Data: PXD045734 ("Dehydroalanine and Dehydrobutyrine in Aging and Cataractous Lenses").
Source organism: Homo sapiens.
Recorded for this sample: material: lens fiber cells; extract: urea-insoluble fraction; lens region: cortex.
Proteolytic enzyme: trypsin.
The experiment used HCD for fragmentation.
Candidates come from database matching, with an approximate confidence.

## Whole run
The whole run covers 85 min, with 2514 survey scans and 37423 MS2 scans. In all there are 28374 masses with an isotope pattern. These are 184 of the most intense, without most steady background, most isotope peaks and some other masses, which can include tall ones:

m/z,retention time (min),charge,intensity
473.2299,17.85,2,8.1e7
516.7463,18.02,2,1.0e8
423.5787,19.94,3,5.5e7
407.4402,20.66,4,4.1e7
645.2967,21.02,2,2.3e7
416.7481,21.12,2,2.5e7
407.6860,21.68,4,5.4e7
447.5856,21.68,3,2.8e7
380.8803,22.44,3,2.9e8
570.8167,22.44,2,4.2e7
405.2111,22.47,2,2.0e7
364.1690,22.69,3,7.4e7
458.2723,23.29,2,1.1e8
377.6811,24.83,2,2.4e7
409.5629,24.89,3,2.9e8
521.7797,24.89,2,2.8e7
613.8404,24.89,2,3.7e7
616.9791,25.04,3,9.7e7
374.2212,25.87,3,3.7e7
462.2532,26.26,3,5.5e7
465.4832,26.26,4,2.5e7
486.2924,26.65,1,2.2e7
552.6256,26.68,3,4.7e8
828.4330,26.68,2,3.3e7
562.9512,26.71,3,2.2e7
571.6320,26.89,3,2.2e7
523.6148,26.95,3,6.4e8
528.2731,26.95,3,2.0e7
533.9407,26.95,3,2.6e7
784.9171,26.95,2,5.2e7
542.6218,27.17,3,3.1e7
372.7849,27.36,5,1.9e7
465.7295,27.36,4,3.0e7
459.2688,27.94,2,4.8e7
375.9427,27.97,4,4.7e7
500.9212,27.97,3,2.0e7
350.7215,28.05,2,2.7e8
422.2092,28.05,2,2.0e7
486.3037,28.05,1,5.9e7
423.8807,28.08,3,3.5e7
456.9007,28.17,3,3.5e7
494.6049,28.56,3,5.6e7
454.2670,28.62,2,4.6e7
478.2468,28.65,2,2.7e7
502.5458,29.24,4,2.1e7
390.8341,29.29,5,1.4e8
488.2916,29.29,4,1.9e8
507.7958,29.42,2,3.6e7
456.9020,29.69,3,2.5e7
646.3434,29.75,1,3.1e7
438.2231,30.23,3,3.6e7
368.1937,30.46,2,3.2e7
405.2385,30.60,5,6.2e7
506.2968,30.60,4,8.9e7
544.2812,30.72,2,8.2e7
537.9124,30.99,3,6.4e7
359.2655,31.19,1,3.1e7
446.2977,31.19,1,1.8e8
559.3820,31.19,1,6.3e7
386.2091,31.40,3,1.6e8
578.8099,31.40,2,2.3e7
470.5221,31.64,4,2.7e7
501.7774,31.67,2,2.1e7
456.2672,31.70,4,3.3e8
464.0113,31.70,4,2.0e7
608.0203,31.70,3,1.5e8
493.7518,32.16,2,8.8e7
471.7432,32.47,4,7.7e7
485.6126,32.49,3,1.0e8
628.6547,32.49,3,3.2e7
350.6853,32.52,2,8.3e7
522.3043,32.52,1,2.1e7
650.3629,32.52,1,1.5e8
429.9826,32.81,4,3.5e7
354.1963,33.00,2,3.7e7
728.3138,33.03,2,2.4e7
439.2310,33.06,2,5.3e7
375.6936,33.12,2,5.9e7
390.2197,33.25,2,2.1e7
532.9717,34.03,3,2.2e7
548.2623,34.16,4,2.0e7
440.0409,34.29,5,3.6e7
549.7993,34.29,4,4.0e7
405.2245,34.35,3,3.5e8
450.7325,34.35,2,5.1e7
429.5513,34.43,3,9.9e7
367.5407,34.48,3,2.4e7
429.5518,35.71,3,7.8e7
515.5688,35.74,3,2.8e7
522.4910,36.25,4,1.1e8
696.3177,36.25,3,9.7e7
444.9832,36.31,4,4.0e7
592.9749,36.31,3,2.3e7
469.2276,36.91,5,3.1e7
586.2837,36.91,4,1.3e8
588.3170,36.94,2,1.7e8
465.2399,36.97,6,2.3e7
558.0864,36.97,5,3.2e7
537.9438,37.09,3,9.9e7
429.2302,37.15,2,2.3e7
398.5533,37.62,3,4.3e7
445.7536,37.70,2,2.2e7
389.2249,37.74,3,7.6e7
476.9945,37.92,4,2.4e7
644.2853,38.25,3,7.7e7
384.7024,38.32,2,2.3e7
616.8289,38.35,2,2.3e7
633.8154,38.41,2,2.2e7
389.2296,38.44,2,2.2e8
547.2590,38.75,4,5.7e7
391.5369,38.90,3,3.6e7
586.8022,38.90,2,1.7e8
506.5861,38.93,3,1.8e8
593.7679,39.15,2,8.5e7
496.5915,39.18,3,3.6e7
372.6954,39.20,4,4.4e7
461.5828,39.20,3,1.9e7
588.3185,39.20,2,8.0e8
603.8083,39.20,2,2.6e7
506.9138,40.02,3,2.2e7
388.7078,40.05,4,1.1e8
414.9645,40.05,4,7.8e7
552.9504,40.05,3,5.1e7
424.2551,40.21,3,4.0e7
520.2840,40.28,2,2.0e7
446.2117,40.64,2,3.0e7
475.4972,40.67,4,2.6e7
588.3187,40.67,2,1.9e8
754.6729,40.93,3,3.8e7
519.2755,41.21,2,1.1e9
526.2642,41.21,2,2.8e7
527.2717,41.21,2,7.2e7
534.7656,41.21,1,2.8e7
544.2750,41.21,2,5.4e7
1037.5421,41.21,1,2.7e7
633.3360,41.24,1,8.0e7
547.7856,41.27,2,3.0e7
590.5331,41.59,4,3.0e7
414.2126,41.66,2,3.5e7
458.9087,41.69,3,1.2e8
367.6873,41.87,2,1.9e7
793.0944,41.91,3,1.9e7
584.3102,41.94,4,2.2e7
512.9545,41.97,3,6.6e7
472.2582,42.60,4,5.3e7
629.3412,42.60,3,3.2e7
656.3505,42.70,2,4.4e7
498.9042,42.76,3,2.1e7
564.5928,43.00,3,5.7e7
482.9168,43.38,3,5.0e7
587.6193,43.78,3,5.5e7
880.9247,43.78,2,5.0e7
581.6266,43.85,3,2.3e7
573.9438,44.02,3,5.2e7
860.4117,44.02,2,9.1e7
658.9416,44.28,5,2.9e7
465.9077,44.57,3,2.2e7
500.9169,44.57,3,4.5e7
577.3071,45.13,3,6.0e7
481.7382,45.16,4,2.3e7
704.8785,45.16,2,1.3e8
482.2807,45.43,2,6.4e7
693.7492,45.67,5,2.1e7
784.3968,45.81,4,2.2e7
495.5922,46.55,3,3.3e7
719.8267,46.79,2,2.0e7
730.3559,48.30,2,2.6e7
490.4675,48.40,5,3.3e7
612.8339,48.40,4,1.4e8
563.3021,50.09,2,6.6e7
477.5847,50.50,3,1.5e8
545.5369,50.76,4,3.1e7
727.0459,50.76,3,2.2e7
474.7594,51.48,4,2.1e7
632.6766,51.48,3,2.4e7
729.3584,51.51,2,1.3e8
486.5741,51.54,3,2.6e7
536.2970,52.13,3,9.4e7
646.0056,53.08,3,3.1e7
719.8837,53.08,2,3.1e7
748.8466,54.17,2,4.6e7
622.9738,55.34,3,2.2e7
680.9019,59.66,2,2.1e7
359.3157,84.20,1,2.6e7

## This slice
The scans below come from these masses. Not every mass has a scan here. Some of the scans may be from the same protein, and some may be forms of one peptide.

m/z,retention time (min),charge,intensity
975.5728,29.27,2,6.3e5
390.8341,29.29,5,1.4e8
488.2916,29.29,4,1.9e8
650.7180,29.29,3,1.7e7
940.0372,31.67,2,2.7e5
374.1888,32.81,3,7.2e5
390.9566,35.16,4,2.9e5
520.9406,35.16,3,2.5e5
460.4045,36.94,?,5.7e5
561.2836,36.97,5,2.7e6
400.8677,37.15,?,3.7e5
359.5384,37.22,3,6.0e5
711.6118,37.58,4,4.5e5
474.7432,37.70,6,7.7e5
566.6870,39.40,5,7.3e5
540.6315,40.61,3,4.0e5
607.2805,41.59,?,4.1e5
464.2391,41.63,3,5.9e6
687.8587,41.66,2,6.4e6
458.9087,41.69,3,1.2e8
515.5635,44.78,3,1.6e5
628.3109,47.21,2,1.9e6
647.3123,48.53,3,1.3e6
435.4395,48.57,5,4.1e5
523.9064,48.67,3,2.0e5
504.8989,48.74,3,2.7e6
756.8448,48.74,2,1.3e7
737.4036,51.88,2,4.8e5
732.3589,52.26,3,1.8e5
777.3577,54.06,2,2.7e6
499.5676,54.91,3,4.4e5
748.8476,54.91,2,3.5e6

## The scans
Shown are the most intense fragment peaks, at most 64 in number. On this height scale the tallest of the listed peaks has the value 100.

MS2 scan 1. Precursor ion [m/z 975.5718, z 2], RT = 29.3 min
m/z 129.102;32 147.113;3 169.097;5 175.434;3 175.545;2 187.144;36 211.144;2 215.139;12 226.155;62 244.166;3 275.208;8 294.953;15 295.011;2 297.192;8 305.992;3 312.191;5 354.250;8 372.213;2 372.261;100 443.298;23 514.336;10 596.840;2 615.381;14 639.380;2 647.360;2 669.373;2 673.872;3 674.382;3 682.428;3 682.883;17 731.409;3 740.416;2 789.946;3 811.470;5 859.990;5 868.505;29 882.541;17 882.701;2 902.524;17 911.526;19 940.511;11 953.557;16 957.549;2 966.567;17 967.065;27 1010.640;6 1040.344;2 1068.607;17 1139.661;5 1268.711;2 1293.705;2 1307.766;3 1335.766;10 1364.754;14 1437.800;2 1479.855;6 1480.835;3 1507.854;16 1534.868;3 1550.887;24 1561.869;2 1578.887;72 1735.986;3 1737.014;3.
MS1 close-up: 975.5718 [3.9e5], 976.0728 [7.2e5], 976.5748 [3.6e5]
Proposed peptides:
  TIPITREEKPAVTAAPKK 0.99
Identified fragments: y1-H2O (129.10) | y1 (147.11) | PA internal (169.10) | a2 (187.14) | IP internal (211.14) | b2 (215.14) | KP internal (226.16) | y2 (275.21) | KPA internal (297.19) | b3 (312.19) | y3-H2O (354.25) | y3 (372.26) | y4 (443.30) | y5 (514.34) | y6 (615.38) | b6 (682.43) | b15²⁺ (789.95) | b7 (811.47) | y16-NH3²⁺ (859.99) | y16²⁺ (868.51) | y9 (882.54) | b17²⁺ (902.52) | b8 (940.51) | precursor-H2O²⁺ (966.57) | precursor-NH3²⁺ (967.07) | y10 (1010.64) | b9 (1068.61) | y12 (1268.71) | a12 (1307.77) | b12 (1335.77) | a14 (1479.86) | b14 (1507.85) | a15 (1550.89) | b15-NH3 (1561.87) | b15 (1578.89)

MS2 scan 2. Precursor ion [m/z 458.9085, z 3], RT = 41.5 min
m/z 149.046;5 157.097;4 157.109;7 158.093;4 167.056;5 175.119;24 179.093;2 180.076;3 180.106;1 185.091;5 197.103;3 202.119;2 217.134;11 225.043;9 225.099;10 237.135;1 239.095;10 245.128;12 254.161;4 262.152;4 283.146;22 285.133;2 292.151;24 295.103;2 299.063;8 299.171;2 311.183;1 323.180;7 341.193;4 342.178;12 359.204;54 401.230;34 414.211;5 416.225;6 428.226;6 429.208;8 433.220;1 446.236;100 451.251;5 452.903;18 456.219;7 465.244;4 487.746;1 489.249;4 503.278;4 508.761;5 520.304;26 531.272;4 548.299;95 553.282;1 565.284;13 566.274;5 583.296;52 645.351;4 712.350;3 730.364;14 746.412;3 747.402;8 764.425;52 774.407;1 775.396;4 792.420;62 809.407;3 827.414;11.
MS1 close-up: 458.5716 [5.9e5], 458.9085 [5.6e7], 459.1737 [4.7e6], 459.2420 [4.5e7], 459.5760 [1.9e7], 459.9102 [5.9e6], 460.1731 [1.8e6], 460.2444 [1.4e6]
Proposed peptides:
  RPFFPFHSPSR 0.99
Identified fragments: SP-CO internal (157.10) | y1-H2O (157.11) | y1-NH3 (158.09) | y1 (175.12) | y3²⁺ (180.11) | SP internal (185.09) | HS-CO internal (197.10) | HS internal (225.10) | b2-NH3 (237.14) | y2-NH3 (245.13) | b2 (254.16) | y2 (262.15) | y5-H2O²⁺ (283.15) | FH internal (285.13) | y5²⁺ (292.15) | b5²⁺ (323.18) | y3-H2O (341.19) | y3-NH3 (342.18) | y3 (359.20) | b3 (401.23) | y7²⁺ (414.21) | y4-H2O (428.23) | y4-NH3 (429.21) | y4 (446.24) | precursor-H2O³⁺ (452.90) | b7²⁺ (465.24) | y8²⁺ (487.75) | PFFP internal (489.25) | b8²⁺ (508.76) | a4 (520.30) | b4-NH3 (531.27) | b4 (548.30) | y5-H2O (565.28) | y5-NH3 (566.27) | y5 (583.30) | b5 (645.35) | y6-H2O (712.35) | y6 (730.36) | a6 (764.43) | b6-H2O (774.41) | b6-NH3 (775.40) | b6 (792.42) | y7-H2O (809.41) | y7 (827.41)

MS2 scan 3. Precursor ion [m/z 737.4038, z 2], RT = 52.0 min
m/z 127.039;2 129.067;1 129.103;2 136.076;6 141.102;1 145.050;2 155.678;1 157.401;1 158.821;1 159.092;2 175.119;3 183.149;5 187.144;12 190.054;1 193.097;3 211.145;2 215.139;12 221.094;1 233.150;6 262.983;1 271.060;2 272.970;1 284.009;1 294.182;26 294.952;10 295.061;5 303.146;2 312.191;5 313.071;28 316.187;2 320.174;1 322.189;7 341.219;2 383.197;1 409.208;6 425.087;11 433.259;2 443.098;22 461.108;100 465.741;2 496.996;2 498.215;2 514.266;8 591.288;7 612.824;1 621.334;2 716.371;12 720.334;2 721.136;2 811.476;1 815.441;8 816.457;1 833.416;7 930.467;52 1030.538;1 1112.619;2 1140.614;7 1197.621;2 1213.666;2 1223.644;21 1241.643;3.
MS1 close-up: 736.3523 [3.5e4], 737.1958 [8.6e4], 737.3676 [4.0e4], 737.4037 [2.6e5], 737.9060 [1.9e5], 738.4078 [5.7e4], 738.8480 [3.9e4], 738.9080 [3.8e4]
Proposed peptides:
  YRIPADVDPLTIT 0.99
Identified fragments: imm Y (136.08) | y2-H2O (215.14) | y2 (233.15) | PLT-H2O internal (294.18) | b2-NH3 (303.15) | PLT internal (312.19) | y3-H2O (316.19) | b2 (320.17) | b3 (433.26) | b8²⁺ (465.74) | b9²⁺ (514.27) | b11-NH3²⁺ (612.82) | b11²⁺ (621.33) | b6 (716.37) | b7 (815.44) | b8 (930.47) | a10 (1112.62) | b10 (1140.61) | a11 (1213.67) | b11-H2O (1223.64) | b11 (1241.64)

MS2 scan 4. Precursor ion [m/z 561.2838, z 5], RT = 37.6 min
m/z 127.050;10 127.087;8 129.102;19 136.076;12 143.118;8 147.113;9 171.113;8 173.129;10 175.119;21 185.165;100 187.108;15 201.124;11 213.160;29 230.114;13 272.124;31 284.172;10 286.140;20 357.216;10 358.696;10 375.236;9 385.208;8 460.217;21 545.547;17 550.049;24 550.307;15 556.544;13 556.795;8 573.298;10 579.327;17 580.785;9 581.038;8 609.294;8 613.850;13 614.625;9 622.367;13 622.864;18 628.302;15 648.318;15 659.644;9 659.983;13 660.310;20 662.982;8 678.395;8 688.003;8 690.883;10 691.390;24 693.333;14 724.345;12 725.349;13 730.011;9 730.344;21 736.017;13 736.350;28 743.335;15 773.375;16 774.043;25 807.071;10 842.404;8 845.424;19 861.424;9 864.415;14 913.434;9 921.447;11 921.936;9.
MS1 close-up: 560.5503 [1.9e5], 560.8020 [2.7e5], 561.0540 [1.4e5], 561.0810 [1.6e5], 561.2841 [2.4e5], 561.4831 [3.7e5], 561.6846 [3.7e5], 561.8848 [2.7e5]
Proposed peptides:
  VLGDVIEVH[Oxidation]GKHEERQDEHGFISR 0.15
  VLGDVIEVHGKH[Oxidation]EERQDEHGFISR 0.15
Identified fragments, assuming the first: y1 (175.12) | a2 (185.17) | b2 (213.16) | GDV internal (272.12) | LGD internal (286.14) | a4 (357.22) | y6²⁺ (358.70) | y3 (375.24) | b4 (385.21) | y5 (579.33) | y16³⁺ (659.98) | y18³⁺ (736.02) | y18³⁺+i (736.35) | y12-NH3²⁺ (743.34) | y7 (845.42)

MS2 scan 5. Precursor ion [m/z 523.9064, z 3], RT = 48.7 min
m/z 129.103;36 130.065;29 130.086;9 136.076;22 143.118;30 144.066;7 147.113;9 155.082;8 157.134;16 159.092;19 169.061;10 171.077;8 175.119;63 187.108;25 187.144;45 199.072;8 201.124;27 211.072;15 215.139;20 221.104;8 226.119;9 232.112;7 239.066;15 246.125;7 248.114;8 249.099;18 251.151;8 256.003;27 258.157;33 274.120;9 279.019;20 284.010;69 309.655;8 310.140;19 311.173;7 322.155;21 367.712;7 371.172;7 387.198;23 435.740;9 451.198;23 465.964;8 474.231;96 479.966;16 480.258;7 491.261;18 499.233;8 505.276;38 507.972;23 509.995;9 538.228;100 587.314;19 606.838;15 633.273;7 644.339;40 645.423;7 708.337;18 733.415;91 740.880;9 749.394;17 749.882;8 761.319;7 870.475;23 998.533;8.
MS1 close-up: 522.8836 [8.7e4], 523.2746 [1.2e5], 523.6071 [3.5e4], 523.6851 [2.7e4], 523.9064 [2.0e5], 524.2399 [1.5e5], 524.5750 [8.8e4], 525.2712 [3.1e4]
Proposed peptides:
  [Carbamidomethyl]-APSWFDTGLSEM[Oxidation]R 0.70
Identified fragments: imm W (159.09) | y1 (175.12) | b2 (226.12) | y2-CH4SO (258.16) | y2 (322.16) | y3-CH4SO (387.20) | y3 (451.20) | y4-CH4SO (474.23) | b4 (499.23) | y4 (538.23) | y5-CH4SO (587.31) | y6-CH4SO (644.34) | y6 (708.34) | b6 (761.32)

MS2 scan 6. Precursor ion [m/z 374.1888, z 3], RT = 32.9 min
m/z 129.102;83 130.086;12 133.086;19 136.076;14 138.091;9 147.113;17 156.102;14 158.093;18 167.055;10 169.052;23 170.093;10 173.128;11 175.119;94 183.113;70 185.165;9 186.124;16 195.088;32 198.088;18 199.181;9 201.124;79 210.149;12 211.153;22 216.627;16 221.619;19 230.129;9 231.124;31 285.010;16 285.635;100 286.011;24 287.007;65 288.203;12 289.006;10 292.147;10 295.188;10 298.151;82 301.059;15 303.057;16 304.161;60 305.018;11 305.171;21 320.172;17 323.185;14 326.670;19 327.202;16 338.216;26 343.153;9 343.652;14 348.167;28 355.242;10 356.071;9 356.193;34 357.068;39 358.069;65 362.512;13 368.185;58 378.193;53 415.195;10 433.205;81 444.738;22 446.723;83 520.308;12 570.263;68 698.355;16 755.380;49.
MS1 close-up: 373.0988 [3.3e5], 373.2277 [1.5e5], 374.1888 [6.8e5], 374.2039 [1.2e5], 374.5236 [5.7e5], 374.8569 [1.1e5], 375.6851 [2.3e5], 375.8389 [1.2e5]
Proposed peptides:
  EVHGKHEER 0.99
Identified fragments: y1-NH3 (158.09) | y1 (175.12) | GK internal (186.12) | HG internal (195.09) | a2 (201.12) | y4²⁺ (285.64) | y7³⁺ (298.15) | y2 (304.16) | HGK internal (323.19) | b3-H2O (348.17) | precursor-H2O³⁺ (368.19) | y6²⁺ (378.19) | y3-H2O (415.20) | y3 (433.21) | y7²⁺ (446.72) | y4 (570.26) | y5 (698.36) | y6 (755.38)

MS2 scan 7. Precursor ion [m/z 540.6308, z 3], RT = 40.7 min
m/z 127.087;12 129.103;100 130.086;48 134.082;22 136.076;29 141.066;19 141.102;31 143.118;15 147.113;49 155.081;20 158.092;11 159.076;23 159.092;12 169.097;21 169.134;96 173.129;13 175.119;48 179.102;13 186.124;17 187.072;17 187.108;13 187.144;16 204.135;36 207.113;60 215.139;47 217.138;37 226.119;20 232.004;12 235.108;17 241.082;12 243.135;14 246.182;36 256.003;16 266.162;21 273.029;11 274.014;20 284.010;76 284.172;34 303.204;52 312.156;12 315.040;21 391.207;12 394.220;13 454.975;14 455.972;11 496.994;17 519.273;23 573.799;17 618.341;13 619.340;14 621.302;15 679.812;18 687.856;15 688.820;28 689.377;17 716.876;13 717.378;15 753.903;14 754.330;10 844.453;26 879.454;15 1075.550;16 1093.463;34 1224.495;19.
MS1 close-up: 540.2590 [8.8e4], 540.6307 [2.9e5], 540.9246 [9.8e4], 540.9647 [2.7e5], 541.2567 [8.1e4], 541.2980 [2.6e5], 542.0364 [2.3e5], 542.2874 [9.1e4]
Proposed peptides:
  LEK[Carbamidomethyl]DRFSVNLDVK 0.20
  LEKD[Carbamidomethyl]RFSVNLDVK 0.15
Identified fragments, assuming the first: y1-H2O (129.10) | y1-NH3 (130.09) | y1 (147.11) | a2 (215.14) | b2 (243.14) | y2 (246.18) | b9²⁺ (573.80) | b11²⁺ (687.86) | y11²⁺ (689.38) | y12²⁺ (753.90)

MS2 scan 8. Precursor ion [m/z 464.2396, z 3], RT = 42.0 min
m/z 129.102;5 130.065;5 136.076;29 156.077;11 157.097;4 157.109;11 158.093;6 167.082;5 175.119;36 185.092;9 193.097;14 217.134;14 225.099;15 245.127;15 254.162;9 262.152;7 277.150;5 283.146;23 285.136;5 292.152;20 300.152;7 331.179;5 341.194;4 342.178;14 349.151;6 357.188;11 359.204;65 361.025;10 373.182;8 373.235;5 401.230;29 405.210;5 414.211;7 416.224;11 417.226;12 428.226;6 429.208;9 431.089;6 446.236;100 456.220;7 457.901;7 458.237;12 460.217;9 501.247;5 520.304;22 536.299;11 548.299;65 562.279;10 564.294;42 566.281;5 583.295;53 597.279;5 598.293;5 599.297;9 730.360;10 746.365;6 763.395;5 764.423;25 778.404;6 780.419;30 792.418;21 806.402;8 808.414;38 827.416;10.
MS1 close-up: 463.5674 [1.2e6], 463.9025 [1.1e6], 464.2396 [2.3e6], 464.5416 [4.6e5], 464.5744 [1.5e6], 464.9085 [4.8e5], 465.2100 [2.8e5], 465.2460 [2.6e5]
Proposed peptides: no peptide assigned

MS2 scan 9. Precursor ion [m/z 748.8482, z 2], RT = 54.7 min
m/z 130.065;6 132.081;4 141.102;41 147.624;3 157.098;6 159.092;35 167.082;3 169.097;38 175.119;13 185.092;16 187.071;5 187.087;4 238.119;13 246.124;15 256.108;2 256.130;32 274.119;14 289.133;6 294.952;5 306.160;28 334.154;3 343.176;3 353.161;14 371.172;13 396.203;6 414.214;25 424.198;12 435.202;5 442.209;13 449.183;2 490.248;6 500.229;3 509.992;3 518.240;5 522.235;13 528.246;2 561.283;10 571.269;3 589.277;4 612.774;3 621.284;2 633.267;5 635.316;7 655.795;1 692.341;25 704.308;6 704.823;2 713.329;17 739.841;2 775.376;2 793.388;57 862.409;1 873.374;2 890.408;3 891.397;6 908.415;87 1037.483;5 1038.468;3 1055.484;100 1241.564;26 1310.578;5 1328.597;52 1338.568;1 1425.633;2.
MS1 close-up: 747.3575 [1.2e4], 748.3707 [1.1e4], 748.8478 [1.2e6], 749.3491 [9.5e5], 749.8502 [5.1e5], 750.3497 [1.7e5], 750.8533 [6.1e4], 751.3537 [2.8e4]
Proposed peptides:
  APSWFDTGLSEMR 0.99
Identified fragments: a2 (141.10) | PS-CO internal (157.10) | imm W (159.09) | PS-H2O internal (167.08) | b2 (169.10) | y1 (175.12) | PS internal (185.09) | b3-H2O (238.12) | SW-CO internal (246.12) | SW-H2O internal (256.11) | b3 (256.13) | SW internal (274.12) | y2-NH3 (289.13) | y2 (306.16) | WF internal (334.15) | PSW-H2O internal (353.16) | PSW internal (371.17) | a4 (414.21) | b4-H2O (424.20) | y3 (435.20) | b4 (442.21) | WFD internal (449.18) | PSWF internal (518.24) | y4 (522.24) | y9²⁺ (528.25) | a5 (561.28) | b5-H2O (571.27) | b5 (589.28) | y10-NH3²⁺ (612.77) | y10²⁺ (621.28) | PSWFD internal (633.27) | y5 (635.32) | y11-H2O²⁺ (655.80) | y6 (692.34) | b6 (704.31) | y12²⁺ (713.33) | precursor-H2O²⁺ (739.84) | y7-H2O (775.38) | y7 (793.39) | y8-H2O (890.41) | y8-NH3 (891.40) | y8 (908.42) | y9 (1055.48) | y10 (1241.56) | y11-H2O (1310.58) | y11 (1328.60)

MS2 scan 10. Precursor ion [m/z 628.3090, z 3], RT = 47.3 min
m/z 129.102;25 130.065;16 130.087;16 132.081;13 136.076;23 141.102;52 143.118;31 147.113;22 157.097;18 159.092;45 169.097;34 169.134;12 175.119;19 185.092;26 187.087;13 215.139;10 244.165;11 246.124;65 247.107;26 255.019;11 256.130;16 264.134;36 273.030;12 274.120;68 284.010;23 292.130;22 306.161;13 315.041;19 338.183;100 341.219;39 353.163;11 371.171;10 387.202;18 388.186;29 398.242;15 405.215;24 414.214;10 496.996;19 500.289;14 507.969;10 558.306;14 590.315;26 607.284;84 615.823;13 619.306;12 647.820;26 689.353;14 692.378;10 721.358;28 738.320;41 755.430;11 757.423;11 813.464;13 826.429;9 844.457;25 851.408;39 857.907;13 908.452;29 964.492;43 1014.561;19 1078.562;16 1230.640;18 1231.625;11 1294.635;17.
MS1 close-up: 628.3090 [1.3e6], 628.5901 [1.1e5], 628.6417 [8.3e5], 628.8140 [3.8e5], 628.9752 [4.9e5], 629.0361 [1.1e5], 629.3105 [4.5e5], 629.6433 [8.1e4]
Against scan 9, the neutral mass is about 386.22 Da heavier. Shared peaks include that scan's b2 and b3. Shifted by that mass, divided by the ion's charge: that scan's y2 to 692.38 (y5 here), y4 to 908.45 (y7 here), y6 to 1078.56 (y9 here), y8 to 1294.64 (y11 here), y9²⁺ to 721.36 (y12²⁺ here).
Proposed peptides:
  APSWFDTGLSEM[Oxidation]RLEK 0.99
Identified fragments: y1-H2O (129.10) | y1-NH3 (130.09) | a2 (141.10) | y1 (147.11) | imm W (159.09) | b2 (169.10) | b3 (256.13) | y5-NH3²⁺ (338.18) | PSW-H2O internal (353.16) | PSW internal (371.17) | y11-CH4SO²⁺ (615.82) | y11²⁺ (647.82) | y12-CH4SO²⁺ (689.35) | y5 (692.38) | y12²⁺ (721.36) | y6-CH4SO (757.42) | y7-CH4SO (844.46) | y14²⁺ (857.91) | y7 (908.45) | y9-CH4SO (1014.56) | y9 (1078.56) | y11-CH4SO (1230.64) | y11 (1294.64)
Another precursor seems to contribute: QYLLMPGDYR/2 at m/z 628.31, with y1 (175.12) | b2 (292.13) | b3 (405.22) | y5 (607.28) | y7 (851.41) | y8 (964.49)

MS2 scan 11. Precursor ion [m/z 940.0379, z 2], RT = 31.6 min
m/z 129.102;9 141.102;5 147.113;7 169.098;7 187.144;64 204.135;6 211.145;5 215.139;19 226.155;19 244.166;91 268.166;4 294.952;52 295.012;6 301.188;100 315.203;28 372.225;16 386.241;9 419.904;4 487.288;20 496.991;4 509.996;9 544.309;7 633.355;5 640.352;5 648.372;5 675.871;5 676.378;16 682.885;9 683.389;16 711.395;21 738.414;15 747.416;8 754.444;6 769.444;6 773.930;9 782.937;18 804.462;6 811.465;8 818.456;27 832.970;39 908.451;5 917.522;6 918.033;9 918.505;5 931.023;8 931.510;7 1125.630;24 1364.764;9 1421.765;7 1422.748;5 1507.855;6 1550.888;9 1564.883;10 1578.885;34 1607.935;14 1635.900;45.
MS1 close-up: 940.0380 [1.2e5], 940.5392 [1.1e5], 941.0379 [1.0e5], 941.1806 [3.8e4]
Proposed peptides:
  TIPITREEK[Carbamidomethyl]PAVTAAPK 0.50
  TIPITREE[Carbamidomethyl]KPAVTAAPK 0.20
Identified fragments, assuming the first: y1-H2O (129.10) | PA-CO internal (141.10) | y1 (147.11) | PA internal (169.10) | a2 (187.14) | IP internal (211.15) | b2 (215.14) | y2-H2O (226.16) | y2 (244.17) | PAV internal (268.17) | y3 (315.20) | y4 (386.24) | y5 (487.29) | b13-H2O²⁺ (738.41) | b13²⁺ (747.42) | y8 (754.44) | b14-H2O²⁺ (773.93) | b14²⁺ (782.94) | b7 (811.47) | b15²⁺ (818.46) | y15²⁺ (832.97) | precursor-H2O²⁺ (931.02) | precursor-NH3²⁺ (931.51) | b9 (1125.63) | b14 (1564.88) | b15 (1635.90)

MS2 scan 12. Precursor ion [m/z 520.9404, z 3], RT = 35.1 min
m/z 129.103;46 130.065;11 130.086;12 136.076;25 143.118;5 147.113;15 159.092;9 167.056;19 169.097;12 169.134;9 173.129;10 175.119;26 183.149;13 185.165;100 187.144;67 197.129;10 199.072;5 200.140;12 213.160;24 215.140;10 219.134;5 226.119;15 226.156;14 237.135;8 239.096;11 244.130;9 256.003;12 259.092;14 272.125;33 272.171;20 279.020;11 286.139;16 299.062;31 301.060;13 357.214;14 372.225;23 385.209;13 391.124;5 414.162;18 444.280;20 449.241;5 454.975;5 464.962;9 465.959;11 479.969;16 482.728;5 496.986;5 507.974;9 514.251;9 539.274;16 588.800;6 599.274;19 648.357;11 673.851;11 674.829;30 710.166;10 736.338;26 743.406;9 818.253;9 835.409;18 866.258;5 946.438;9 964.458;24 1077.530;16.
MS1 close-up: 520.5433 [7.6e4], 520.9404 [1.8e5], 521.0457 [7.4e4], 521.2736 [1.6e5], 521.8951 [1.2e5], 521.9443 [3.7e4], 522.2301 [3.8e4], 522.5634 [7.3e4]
Proposed peptides:
  VLGDVIEVHGKHEE 0.99
Identified fragments: a2 (185.17) | b2 (213.16) | y2-H2O (259.09) | GDV internal (272.13) | LGD internal (286.14) | a4 (357.21) | b4 (385.21) | y3 (414.16) | y8²⁺ (482.73) | y9²⁺ (539.27) | y10²⁺ (588.80) | y5 (599.27) | y12²⁺ (674.83) | y6 (736.34) | y7 (835.41) | y8-H2O (946.44) | y8 (964.46) | y9 (1077.53)

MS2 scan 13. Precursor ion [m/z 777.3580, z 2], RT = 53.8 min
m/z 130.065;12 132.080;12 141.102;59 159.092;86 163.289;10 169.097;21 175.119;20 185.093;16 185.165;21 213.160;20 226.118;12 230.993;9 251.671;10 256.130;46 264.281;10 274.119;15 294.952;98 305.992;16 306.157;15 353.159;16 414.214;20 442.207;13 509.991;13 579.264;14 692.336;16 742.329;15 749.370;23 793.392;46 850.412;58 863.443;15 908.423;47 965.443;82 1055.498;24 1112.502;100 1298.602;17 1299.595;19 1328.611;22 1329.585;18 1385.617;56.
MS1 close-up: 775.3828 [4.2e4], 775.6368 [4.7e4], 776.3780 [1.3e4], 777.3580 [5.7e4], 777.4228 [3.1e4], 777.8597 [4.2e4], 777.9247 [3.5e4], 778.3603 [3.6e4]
Relative to scan 9, this peptide measures about 57.02 Da heavier. Shared peaks include that scan's b2, b3, b4, y1 and y2. Moved by the same mass: scan 9's y4 to 579.26, y5 to 692.34, y6 to 749.37, y7 to 850.41, y8 to 965.44.
Proposed peptides:
  APSWFDTGLSE[Carbamidomethyl]MR 0.70
Identified fragments: a2 (141.10) | imm W (159.09) | b2 (169.10) | y1 (175.12) | PS internal (185.09) | b3 (256.13) | SW internal (274.12) | y2 (306.16) | a4 (414.21) | b4 (442.21) | y4 (579.26) | y5 (692.34) | y6 (749.37) | y7 (850.41) | y8 (965.44) | y9 (1112.50) | y10 (1298.60) | y10+i (1299.60) | y11 (1385.62)

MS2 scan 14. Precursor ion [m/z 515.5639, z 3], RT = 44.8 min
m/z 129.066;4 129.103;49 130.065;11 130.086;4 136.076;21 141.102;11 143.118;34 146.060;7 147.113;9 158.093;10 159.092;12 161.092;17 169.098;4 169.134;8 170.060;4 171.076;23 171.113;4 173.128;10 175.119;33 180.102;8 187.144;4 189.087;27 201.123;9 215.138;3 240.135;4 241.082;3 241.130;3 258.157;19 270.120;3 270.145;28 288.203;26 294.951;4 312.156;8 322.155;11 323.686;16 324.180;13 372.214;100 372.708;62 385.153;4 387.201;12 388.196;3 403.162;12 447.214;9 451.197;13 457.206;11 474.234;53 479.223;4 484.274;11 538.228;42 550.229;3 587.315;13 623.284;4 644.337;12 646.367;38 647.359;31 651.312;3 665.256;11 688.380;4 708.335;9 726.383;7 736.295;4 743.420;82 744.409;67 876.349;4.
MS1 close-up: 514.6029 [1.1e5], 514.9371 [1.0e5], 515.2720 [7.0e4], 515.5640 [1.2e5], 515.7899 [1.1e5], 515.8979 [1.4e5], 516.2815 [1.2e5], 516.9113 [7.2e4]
Proposed peptides:
  APSW[Dioxidation]FDTGLSEM[Oxidation]R 0.35
Identified fragments: a2 (141.10) | y1-NH3 (158.09) | imm W (159.09) | b2 (169.10) | y1 (175.12) | y2-CH4SO (258.16) | y2 (322.16) | y3-CH4SO (387.20) | y3 (451.20) | y4-CH4SO (474.23) | y4 (538.23) | y5-CH4SO (587.32) | y6-CH4SO (644.34) | y5 (651.31) | y6 (708.34) | b6 (736.30) | b8-H2O (876.35)

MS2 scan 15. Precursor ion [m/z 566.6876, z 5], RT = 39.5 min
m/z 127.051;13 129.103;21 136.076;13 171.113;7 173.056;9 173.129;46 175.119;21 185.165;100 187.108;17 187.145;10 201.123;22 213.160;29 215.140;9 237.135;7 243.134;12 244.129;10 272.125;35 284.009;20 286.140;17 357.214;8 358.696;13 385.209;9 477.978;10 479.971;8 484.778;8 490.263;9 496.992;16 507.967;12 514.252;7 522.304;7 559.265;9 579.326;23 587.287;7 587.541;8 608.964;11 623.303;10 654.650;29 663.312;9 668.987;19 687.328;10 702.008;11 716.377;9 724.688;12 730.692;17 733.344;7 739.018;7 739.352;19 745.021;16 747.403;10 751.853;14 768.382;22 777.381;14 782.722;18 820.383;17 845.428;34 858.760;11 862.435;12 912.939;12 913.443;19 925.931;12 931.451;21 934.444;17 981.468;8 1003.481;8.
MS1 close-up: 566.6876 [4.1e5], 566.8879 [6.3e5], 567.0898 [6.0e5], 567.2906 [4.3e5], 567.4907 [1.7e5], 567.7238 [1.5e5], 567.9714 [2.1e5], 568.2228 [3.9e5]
Proposed peptides:
  VLGDVIEVHGK[Carbamyl]HEERQDEHGFISR 0.65
Identified fragments: LG internal (171.11) | GD internal (173.06) | IS-CO internal (173.13) | y1 (175.12) | a2 (185.17) | IS internal (201.12) | b2 (213.16) | IE-CO internal (215.14) | VH internal (237.14) | IE internal (243.13) | GDV internal (272.13) | LGD internal (286.14) | a4 (357.21) | y6²⁺ (358.70) | b4 (385.21) | y4 (522.30) | y5 (579.33) | y15³⁺ (623.30) | y16³⁺ (668.99) | y11²⁺ (687.33) | y17³⁺ (702.01) | y18³⁺ (745.02) | y12²⁺ (751.85) | y19³⁺ (782.72) | y13²⁺ (820.38) | y7 (845.43) | y15-NH3²⁺ (925.93) | y15²⁺ (934.44)

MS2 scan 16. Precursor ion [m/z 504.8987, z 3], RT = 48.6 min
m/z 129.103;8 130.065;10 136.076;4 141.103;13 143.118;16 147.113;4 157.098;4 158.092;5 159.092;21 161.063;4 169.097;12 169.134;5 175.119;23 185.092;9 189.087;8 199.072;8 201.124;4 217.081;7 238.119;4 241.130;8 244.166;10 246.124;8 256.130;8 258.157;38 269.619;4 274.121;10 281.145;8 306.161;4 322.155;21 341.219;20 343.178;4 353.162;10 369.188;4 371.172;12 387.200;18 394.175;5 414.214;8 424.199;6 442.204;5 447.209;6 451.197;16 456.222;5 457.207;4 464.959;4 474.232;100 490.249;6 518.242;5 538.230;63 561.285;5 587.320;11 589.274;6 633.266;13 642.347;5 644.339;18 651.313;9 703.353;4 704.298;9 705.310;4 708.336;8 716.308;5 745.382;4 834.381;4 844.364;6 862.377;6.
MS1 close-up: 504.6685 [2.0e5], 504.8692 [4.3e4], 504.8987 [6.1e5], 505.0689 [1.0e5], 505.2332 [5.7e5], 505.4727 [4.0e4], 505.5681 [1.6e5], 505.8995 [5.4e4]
Against scan 9, this peptide measures about 15.99 Da heavier. Recurring here: scan 9's b2, b3, b5, b6 and y1. Shifted by that mass: that scan's y2 to 322.16, y3 to 451.20, y4 to 538.23, y5 to 651.31, y6 to 708.34.
Proposed peptides:
  APSWFDTGLSEM[Oxidation]R 0.99
Identified fragments: a2 (141.10) | y1-NH3 (158.09) | imm W (159.09) | b2 (169.10) | y1 (175.12) | b3-H2O (238.12) | b3 (256.13) | y2-CH4SO (258.16) | y4²⁺ (269.62) | y2 (322.16) | PSW-H2O internal (353.16) | PSW internal (371.17) | y3-CH4SO (387.20) | b4-H2O (424.20) | y3 (451.20) | y4-CH4SO (474.23) | PSWF internal (518.24) | y4 (538.23) | a5 (561.29) | b5 (589.27) | PSWFD internal (633.27) | y6-CH4SO (644.34) | y5 (651.31) | b6 (704.30) | y6 (708.34) | y7-CH4SO (745.38) | a8 (834.38) | b8-H2O (844.36) | b8 (862.38)

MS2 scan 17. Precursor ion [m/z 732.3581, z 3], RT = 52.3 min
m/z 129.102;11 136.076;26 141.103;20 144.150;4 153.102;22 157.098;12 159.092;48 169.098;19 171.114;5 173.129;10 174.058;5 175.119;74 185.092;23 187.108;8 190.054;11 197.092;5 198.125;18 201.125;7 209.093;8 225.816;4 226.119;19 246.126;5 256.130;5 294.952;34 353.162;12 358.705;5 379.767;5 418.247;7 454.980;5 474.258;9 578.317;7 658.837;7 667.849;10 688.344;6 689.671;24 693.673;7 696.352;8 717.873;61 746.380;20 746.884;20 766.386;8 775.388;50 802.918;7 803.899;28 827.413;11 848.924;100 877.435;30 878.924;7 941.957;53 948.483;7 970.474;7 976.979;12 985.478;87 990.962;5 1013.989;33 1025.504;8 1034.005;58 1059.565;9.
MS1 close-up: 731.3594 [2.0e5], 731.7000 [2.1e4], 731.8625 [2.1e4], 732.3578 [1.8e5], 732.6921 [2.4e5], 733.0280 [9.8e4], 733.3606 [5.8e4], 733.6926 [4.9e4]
Proposed peptides:
  [Carbamidomethyl]-APSWFDTGLSEMRLEKDR 0.35
Identified fragments: PS-CO internal (157.10) | imm W (159.09) | GL internal (171.11) | LS-CO internal (173.13) | y1 (175.12) | PS internal (185.09) | a2 (198.13) | LS internal (201.13) | b2 (226.12) | y7²⁺ (474.26) | y11-NH3²⁺ (658.84) | y17³⁺ (689.67) | y12²⁺ (717.87) | y13-H2O²⁺ (766.39) | y13²⁺ (775.39) | y14²⁺ (848.92) | y15²⁺ (941.96) | y16²⁺ (985.48) | y17²⁺ (1034.01)

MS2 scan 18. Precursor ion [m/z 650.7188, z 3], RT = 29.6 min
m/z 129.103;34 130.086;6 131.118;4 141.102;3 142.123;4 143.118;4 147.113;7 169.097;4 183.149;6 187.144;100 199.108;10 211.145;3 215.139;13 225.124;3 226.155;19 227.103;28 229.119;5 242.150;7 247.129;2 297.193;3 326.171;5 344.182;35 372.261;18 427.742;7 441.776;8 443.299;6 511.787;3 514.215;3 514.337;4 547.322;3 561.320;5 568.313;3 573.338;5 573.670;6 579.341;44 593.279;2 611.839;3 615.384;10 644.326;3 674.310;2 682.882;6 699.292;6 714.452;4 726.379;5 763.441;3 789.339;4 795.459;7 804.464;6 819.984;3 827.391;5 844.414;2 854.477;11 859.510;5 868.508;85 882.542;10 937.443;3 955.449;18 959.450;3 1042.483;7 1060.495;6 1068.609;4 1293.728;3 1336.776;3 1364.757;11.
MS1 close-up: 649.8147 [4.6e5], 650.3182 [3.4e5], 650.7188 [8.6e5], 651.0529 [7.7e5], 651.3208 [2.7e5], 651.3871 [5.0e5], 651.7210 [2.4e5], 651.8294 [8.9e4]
The same neutral mass as scan 1, in a different charge state and at about the same time. The peaks in common include scan 1's b9, y1, y3, y4, y5, y6, y9 and y16²⁺.
Proposed peptides:
  TIPITREEKPAVTAAPKK 0.99
Identified fragments: y1-H2O (129.10) | y1-NH3 (130.09) | PA-CO internal (141.10) | y1 (147.11) | PA internal (169.10) | IP-CO internal (183.15) | a2 (187.14) | IP internal (211.15) | b2 (215.14) | KP internal (226.16) | KPA internal (297.19) | y3 (372.26) | y9²⁺ (441.78) | y4 (443.30) | y5 (514.34) | y16³⁺ (579.34) | y6 (615.38) | y7 (714.45) | PITREE internal (726.38) | y14²⁺ (763.44) | y15²⁺ (819.98) | y16-H2O²⁺ (859.51) | y16²⁺ (868.51) | y9 (882.54) | b9 (1068.61)

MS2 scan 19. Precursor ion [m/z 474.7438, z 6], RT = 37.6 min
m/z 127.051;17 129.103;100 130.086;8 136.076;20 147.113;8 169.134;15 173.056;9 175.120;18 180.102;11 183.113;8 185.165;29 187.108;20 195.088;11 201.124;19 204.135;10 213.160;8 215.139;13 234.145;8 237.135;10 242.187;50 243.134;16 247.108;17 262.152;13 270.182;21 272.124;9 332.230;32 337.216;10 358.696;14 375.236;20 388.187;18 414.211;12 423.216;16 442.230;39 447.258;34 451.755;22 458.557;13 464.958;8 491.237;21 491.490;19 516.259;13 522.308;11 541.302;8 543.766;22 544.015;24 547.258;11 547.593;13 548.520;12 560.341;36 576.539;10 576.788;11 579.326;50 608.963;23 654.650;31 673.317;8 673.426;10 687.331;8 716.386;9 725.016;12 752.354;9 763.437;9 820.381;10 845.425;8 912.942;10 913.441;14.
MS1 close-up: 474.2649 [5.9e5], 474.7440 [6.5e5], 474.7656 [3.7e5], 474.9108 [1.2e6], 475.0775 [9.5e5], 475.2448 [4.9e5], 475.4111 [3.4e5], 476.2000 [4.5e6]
Proposed peptides:
  [Carbamidomethyl]-VLGDVIEVHGKHEERQDEHGFISR 0.65
  VLGD[Carbamidomethyl]VIEVHGKHEERQDEHGFISR 0.05
Identified fragments, assuming the first: a1 (129.10) | GD internal (173.06) | y1 (175.12) | IS-H2O internal (183.11) | VI-CO internal (185.17) | HG internal (195.09) | IS internal (201.12) | VI internal (213.16) | IE-CO internal (215.14) | VH internal (237.14) | a2 (242.19) | IE internal (243.13) | y2 (262.15) | b2 (270.18) | GDV internal (272.12) | y6²⁺ (358.70) | y3 (375.24) | y7-H2O²⁺ (414.21) | y7²⁺ (423.22) | b4 (442.23) | y11³⁺ (458.56) | y4 (522.31) | b5 (541.30) | y13³⁺ (547.26) | y13³⁺+i (547.59) | y5 (579.33) | y15³⁺ (608.96) | y16³⁺ (654.65) | y11²⁺ (687.33) | y6 (716.39) | y13²⁺ (820.38) | y7 (845.43) | y15²⁺ (912.94) | y15²⁺+i (913.44)

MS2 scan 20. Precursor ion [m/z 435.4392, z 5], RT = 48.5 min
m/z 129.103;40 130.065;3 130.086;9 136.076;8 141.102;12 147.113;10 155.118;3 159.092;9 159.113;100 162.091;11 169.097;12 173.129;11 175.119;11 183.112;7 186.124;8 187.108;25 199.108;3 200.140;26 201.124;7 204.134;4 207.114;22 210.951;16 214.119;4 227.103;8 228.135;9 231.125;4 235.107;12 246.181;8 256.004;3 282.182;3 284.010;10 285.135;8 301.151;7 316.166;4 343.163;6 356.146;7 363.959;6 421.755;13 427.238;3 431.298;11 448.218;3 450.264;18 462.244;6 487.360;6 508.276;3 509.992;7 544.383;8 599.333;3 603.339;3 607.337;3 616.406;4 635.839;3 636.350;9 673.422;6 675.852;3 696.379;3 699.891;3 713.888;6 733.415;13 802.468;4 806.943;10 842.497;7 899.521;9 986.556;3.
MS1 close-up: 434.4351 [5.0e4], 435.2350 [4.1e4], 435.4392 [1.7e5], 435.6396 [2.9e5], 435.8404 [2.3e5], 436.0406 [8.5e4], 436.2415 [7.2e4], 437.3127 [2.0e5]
Proposed peptides:
  FSVNLDVKHFSPEELK[Carbamidomethyl]VK 0.70
Identified fragments: y1-H2O (129.10) | y1-NH3 (130.09) | y1 (147.11) | a2 (207.11) | b2 (235.11) | y2 (246.18) | SVN internal (301.15) | b3-H2O (316.17) | NLD internal (343.16) | PEE internal (356.15) | y3 (431.30) | b4 (448.22) | y7²⁺ (450.26) | y4 (544.38) | y10²⁺ (635.84) | y5 (673.42) | y11²⁺ (699.89) | y6 (802.47) | y13²⁺ (806.94) | y7 (899.52) | y8 (986.56)

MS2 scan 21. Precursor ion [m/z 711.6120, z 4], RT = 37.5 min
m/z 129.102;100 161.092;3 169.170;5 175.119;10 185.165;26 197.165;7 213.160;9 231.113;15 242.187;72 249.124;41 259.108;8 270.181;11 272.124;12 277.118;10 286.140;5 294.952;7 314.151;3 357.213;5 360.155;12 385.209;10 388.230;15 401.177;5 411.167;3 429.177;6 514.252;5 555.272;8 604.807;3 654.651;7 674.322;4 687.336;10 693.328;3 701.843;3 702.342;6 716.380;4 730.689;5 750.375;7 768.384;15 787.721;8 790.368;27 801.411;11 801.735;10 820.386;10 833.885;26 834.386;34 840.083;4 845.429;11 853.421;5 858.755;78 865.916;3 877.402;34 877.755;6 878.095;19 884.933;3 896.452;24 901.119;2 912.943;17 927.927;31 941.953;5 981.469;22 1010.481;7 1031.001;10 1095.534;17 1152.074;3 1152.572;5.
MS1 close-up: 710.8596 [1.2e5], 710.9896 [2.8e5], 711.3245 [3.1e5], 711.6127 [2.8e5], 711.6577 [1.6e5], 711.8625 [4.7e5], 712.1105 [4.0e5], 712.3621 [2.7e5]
Proposed peptides:
  VLGD[Carbamidomethyl]VIEVHGKHEERQDEHGFISR 0.45
  VLGDVIE[Carbamidomethyl]VHGKHEERQDEHGFISR 0.15
Identified fragments, assuming the first: y1 (175.12) | a2 (185.17) | b2 (213.16) | a3 (242.19) | b3 (270.18) | D[Carbamidomethyl]VI internal (385.21) | D[Carbamidomethyl]VIE internal (514.25) | y16³⁺ (654.65) | y11²⁺ (687.34) | y6 (716.38) | y18³⁺ (730.69) | y19³⁺ (768.38) | y20³⁺ (801.41) | y13²⁺ (820.39) | y7 (845.43) | y21³⁺ (858.76) | y22³⁺ (877.76) | y15²⁺ (912.94) | y16²⁺ (981.47) | y17²⁺ (1031.00) | y18²⁺ (1095.53) | y19²⁺ (1152.07) | b20-H2O²⁺ (1152.57)

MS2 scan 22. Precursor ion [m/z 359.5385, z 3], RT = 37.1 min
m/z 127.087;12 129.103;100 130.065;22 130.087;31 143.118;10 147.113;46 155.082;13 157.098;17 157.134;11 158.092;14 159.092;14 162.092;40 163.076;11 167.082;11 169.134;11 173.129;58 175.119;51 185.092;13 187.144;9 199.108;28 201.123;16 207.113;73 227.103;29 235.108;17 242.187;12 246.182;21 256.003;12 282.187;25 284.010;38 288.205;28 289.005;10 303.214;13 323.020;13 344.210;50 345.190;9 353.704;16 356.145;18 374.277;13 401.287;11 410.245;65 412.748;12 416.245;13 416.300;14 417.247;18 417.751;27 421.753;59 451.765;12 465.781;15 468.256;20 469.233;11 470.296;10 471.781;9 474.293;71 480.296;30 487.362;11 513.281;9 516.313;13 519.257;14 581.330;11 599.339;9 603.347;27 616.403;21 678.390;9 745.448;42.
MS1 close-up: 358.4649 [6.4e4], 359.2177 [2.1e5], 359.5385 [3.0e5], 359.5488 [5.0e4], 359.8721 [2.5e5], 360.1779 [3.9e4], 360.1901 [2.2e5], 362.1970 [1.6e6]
Proposed peptides:
  FSPEELKVK 0.99
Identified fragments: y1-H2O (129.10) | y1-NH3 (130.09) | y1 (147.11) | a2 (207.11) | b2 (235.11) | y2 (246.18) | PEE internal (356.15) | y3 (374.28) | y7-H2O²⁺ (412.75) | y7²⁺ (421.75) | PEEL internal (469.23) | ELKV internal (470.30) | y4 (487.36) | y5 (616.40) | y6 (745.45)

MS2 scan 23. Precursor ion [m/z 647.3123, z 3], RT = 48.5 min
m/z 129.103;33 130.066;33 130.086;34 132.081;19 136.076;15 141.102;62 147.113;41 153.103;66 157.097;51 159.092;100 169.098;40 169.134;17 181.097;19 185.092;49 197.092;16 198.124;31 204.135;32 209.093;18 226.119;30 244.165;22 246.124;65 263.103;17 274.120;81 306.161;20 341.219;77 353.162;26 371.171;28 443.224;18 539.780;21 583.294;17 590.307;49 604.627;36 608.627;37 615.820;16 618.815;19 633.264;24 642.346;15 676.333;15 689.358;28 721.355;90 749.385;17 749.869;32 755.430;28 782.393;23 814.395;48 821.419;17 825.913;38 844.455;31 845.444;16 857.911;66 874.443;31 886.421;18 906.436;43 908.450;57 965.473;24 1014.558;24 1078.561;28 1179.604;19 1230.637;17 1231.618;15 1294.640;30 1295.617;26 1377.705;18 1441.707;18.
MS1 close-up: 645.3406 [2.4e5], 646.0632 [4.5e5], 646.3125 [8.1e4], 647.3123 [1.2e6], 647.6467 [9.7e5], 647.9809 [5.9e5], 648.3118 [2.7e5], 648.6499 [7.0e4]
Proposed peptides: no confident match

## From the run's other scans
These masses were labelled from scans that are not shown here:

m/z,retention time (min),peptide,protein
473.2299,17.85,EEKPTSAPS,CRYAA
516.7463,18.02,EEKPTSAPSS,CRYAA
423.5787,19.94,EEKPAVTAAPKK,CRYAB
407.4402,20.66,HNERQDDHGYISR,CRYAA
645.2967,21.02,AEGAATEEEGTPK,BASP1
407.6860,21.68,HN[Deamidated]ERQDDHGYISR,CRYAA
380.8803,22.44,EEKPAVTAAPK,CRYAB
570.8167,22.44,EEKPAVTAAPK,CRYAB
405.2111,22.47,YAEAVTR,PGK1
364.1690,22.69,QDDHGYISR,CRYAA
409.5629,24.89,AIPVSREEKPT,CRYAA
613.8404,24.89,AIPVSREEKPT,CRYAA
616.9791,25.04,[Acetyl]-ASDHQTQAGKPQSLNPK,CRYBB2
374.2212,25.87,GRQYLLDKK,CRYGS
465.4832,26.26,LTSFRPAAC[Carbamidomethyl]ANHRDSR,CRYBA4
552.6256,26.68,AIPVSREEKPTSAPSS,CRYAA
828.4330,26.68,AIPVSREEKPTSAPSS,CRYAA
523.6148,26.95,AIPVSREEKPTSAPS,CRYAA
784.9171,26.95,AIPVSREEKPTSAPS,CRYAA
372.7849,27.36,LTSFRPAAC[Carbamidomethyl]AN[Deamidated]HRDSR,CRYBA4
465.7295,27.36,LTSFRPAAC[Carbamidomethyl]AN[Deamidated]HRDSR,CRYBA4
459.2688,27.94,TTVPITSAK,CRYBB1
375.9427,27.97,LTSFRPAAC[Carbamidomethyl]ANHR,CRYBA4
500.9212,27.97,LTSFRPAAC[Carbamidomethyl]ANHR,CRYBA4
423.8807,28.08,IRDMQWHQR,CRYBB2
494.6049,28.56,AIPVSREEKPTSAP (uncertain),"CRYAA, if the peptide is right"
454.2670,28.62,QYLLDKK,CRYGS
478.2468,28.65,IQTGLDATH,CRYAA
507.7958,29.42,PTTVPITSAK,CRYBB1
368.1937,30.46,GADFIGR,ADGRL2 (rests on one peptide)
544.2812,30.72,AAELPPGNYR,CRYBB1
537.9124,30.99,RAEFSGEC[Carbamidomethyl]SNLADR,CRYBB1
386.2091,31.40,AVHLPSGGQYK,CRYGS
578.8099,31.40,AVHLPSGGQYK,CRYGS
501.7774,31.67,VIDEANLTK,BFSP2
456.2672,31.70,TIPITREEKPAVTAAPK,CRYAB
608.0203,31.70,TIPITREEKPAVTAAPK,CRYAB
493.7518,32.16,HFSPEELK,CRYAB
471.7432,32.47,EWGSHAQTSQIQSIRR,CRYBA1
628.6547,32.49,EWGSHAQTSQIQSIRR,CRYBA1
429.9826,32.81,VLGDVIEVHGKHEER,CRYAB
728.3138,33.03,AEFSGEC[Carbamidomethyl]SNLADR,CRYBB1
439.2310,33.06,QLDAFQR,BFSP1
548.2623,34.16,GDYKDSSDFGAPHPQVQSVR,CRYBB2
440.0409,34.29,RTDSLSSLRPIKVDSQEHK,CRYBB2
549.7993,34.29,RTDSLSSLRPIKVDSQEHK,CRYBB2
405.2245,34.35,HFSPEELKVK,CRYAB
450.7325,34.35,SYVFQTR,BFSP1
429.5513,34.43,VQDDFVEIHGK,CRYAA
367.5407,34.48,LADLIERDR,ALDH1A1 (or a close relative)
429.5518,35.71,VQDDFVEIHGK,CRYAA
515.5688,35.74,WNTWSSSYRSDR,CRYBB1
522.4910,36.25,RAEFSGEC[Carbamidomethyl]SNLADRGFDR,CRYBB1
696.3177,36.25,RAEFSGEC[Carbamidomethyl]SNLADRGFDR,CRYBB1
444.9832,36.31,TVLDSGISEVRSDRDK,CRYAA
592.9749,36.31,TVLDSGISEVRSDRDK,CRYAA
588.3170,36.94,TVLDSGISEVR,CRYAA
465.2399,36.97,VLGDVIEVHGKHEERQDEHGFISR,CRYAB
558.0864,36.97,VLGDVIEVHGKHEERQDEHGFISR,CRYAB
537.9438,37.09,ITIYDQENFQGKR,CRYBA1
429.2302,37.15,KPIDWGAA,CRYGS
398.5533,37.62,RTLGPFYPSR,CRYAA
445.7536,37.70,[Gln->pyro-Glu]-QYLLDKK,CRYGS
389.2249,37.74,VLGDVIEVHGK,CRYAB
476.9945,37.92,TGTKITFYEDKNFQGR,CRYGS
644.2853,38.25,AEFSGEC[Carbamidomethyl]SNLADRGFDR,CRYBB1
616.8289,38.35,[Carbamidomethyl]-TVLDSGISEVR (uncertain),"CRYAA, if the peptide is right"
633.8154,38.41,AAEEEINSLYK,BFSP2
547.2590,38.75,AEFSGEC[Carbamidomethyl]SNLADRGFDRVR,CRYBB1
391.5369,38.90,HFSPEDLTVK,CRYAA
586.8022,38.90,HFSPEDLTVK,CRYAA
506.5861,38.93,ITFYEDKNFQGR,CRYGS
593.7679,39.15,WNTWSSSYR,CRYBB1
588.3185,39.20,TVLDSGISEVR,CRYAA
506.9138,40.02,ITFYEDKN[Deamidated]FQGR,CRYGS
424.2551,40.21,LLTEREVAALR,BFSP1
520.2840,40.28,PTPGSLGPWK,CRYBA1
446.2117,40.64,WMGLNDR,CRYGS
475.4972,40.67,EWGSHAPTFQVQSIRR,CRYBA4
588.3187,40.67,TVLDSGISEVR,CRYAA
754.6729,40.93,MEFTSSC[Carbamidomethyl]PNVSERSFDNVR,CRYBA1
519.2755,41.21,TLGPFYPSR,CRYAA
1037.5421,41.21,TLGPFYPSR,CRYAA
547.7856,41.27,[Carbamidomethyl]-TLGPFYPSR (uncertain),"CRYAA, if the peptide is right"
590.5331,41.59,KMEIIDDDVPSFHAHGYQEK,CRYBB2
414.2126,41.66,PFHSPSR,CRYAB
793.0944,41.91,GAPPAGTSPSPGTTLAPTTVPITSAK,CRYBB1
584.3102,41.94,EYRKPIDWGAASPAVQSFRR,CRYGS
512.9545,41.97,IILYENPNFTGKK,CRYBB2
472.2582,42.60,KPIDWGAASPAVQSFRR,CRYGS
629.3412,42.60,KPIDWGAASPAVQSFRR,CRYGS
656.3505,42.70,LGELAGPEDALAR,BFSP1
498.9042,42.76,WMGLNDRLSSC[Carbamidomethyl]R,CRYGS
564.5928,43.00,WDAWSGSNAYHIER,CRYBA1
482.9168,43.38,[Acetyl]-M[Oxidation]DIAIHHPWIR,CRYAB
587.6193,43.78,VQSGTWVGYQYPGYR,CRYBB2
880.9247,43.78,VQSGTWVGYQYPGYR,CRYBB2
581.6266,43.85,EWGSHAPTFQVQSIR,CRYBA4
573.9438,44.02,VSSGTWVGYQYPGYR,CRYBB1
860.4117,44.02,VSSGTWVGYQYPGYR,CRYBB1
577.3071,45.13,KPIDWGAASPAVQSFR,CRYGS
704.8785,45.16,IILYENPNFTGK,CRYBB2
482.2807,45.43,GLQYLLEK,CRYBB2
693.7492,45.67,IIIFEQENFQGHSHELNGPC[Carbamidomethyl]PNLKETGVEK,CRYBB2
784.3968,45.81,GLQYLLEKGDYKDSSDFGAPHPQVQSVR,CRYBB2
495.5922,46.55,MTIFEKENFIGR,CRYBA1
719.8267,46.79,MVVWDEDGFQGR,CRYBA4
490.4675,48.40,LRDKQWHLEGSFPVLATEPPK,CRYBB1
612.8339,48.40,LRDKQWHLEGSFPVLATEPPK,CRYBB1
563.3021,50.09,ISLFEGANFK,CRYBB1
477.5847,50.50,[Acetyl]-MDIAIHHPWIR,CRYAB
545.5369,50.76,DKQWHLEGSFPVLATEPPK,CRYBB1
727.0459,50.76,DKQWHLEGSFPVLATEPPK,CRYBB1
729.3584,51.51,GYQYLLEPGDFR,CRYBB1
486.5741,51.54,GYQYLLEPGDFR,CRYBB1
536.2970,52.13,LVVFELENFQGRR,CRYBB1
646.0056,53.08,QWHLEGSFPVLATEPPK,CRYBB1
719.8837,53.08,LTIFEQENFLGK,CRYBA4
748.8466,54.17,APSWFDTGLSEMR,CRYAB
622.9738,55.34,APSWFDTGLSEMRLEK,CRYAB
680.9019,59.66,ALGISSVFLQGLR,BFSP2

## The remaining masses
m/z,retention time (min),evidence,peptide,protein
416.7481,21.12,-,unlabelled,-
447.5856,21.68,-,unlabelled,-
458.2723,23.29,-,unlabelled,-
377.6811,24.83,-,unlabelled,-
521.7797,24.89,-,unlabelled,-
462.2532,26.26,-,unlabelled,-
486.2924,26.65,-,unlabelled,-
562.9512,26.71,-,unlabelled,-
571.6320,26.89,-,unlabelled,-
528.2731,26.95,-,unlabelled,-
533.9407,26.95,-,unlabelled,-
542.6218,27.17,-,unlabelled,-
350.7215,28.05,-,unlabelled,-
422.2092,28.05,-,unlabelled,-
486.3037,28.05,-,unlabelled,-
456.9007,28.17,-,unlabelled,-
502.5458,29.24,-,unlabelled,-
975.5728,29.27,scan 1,TIPITREEKPAVTAAPKK,CRYAB
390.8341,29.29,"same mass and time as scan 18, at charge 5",TIPITREEKPAVTAAPKK,CRYAB
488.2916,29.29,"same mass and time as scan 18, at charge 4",TIPITREEKPAVTAAPKK,CRYAB
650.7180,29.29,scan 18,TIPITREEKPAVTAAPKK,CRYAB
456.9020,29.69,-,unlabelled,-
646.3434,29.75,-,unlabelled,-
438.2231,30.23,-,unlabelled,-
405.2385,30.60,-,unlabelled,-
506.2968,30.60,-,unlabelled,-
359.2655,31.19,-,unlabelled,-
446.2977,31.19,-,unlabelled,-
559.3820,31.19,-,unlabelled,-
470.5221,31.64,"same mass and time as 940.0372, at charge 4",TIPITREEK[Carbamidomethyl]PAVTAAPK (only a guess),"CRYAB, if the peptide is right"
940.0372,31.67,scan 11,TIPITREEK[Carbamidomethyl]PAVTAAPK (only a guess),"CRYAB, if the peptide is right"
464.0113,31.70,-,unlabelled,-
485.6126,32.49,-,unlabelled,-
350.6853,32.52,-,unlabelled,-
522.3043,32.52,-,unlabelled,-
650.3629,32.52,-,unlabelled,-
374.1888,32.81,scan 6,EVHGKHEER,CRYAB
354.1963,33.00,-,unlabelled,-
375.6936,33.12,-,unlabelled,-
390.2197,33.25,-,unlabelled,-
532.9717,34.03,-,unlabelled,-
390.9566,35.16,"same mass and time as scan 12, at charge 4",VLGDVIEVHGKHEE,CRYAB
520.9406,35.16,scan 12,VLGDVIEVHGKHEE,CRYAB
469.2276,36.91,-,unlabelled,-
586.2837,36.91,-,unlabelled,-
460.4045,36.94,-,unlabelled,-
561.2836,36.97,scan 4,VLGDVIEVH[Oxidation]GKHEERQDEHGFISR (only a guess),"CRYAB, if the peptide is right"
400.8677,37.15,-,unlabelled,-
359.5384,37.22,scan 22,FSPEELKVK,CRYAB
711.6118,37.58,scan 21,VLGD[Carbamidomethyl]VIEVHGKHEERQDEHGFISR (only a guess),"CRYAB, if the peptide is right"
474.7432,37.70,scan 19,[Carbamidomethyl]-VLGDVIEVHGKHEERQDEHGFISR (uncertain),"CRYAB, if the peptide is right"
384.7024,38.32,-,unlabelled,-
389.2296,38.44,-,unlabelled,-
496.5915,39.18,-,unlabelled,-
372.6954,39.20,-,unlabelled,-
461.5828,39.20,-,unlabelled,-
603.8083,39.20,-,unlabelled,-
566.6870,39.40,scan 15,VLGDVIEVHGK[Carbamyl]HEERQDEHGFISR (uncertain),"CRYAB, if the peptide is right"
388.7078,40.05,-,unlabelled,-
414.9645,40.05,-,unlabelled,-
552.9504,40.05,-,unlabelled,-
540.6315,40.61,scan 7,LEK[Carbamidomethyl]DRFSVNLDVK (only a guess),"CRYAB, if the peptide is right"
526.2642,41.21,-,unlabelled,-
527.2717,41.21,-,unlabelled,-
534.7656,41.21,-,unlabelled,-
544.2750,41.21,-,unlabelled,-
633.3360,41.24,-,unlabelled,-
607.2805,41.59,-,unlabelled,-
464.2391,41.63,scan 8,unlabelled,-
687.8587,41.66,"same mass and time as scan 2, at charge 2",RPFFPFHSPSR,CRYAB
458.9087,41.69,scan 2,RPFFPFHSPSR,CRYAB
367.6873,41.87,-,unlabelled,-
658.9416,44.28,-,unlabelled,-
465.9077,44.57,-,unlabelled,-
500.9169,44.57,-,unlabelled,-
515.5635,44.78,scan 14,APSW[Dioxidation]FDTGLSEM[Oxidation]R (only a guess),"CRYAB, if the peptide is right"
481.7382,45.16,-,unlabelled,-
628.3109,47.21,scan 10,APSWFDTGLSEM[Oxidation]RLEK,CRYAB
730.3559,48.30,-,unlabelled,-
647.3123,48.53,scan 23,unlabelled,-
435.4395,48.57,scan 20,FSVNLDVKHFSPEELK[Carbamidomethyl]VK (uncertain),"CRYAB, if the peptide is right"
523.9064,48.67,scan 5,[Carbamidomethyl]-APSWFDTGLSEM[Oxidation]R (uncertain),"CRYAB, if the peptide is right"
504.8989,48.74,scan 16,APSWFDTGLSEM[Oxidation]R,CRYAB
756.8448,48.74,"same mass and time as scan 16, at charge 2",APSWFDTGLSEM[Oxidation]R,CRYAB
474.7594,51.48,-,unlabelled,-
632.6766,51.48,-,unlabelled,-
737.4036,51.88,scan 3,YRIPADVDPLTIT,CRYAB
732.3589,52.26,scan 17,[Carbamidomethyl]-APSWFDTGLSEMRLEKDR (only a guess),"CRYAB, if the peptide is right"
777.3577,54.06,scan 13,APSWFDTGLSE[Carbamidomethyl]MR (uncertain),"CRYAB, if the peptide is right"
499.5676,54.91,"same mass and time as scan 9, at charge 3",APSWFDTGLSEMR,CRYAB
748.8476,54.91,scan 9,APSWFDTGLSEMR,CRYAB
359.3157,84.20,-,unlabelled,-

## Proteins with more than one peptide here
- Scans 1, 2, 3, 6, 9, 10, 12, 16, 18 and 22: 8 peptides of Alpha-crystallin B chain (CRYAB, P02511). These scans cover residues 12-22, 57-72, 84-107, 122-134 and 158-175 of its 175 residues. Scans 4, 5, 7, 11, 13, 14, 15, 17, 19, 20 and 21 may belong here too.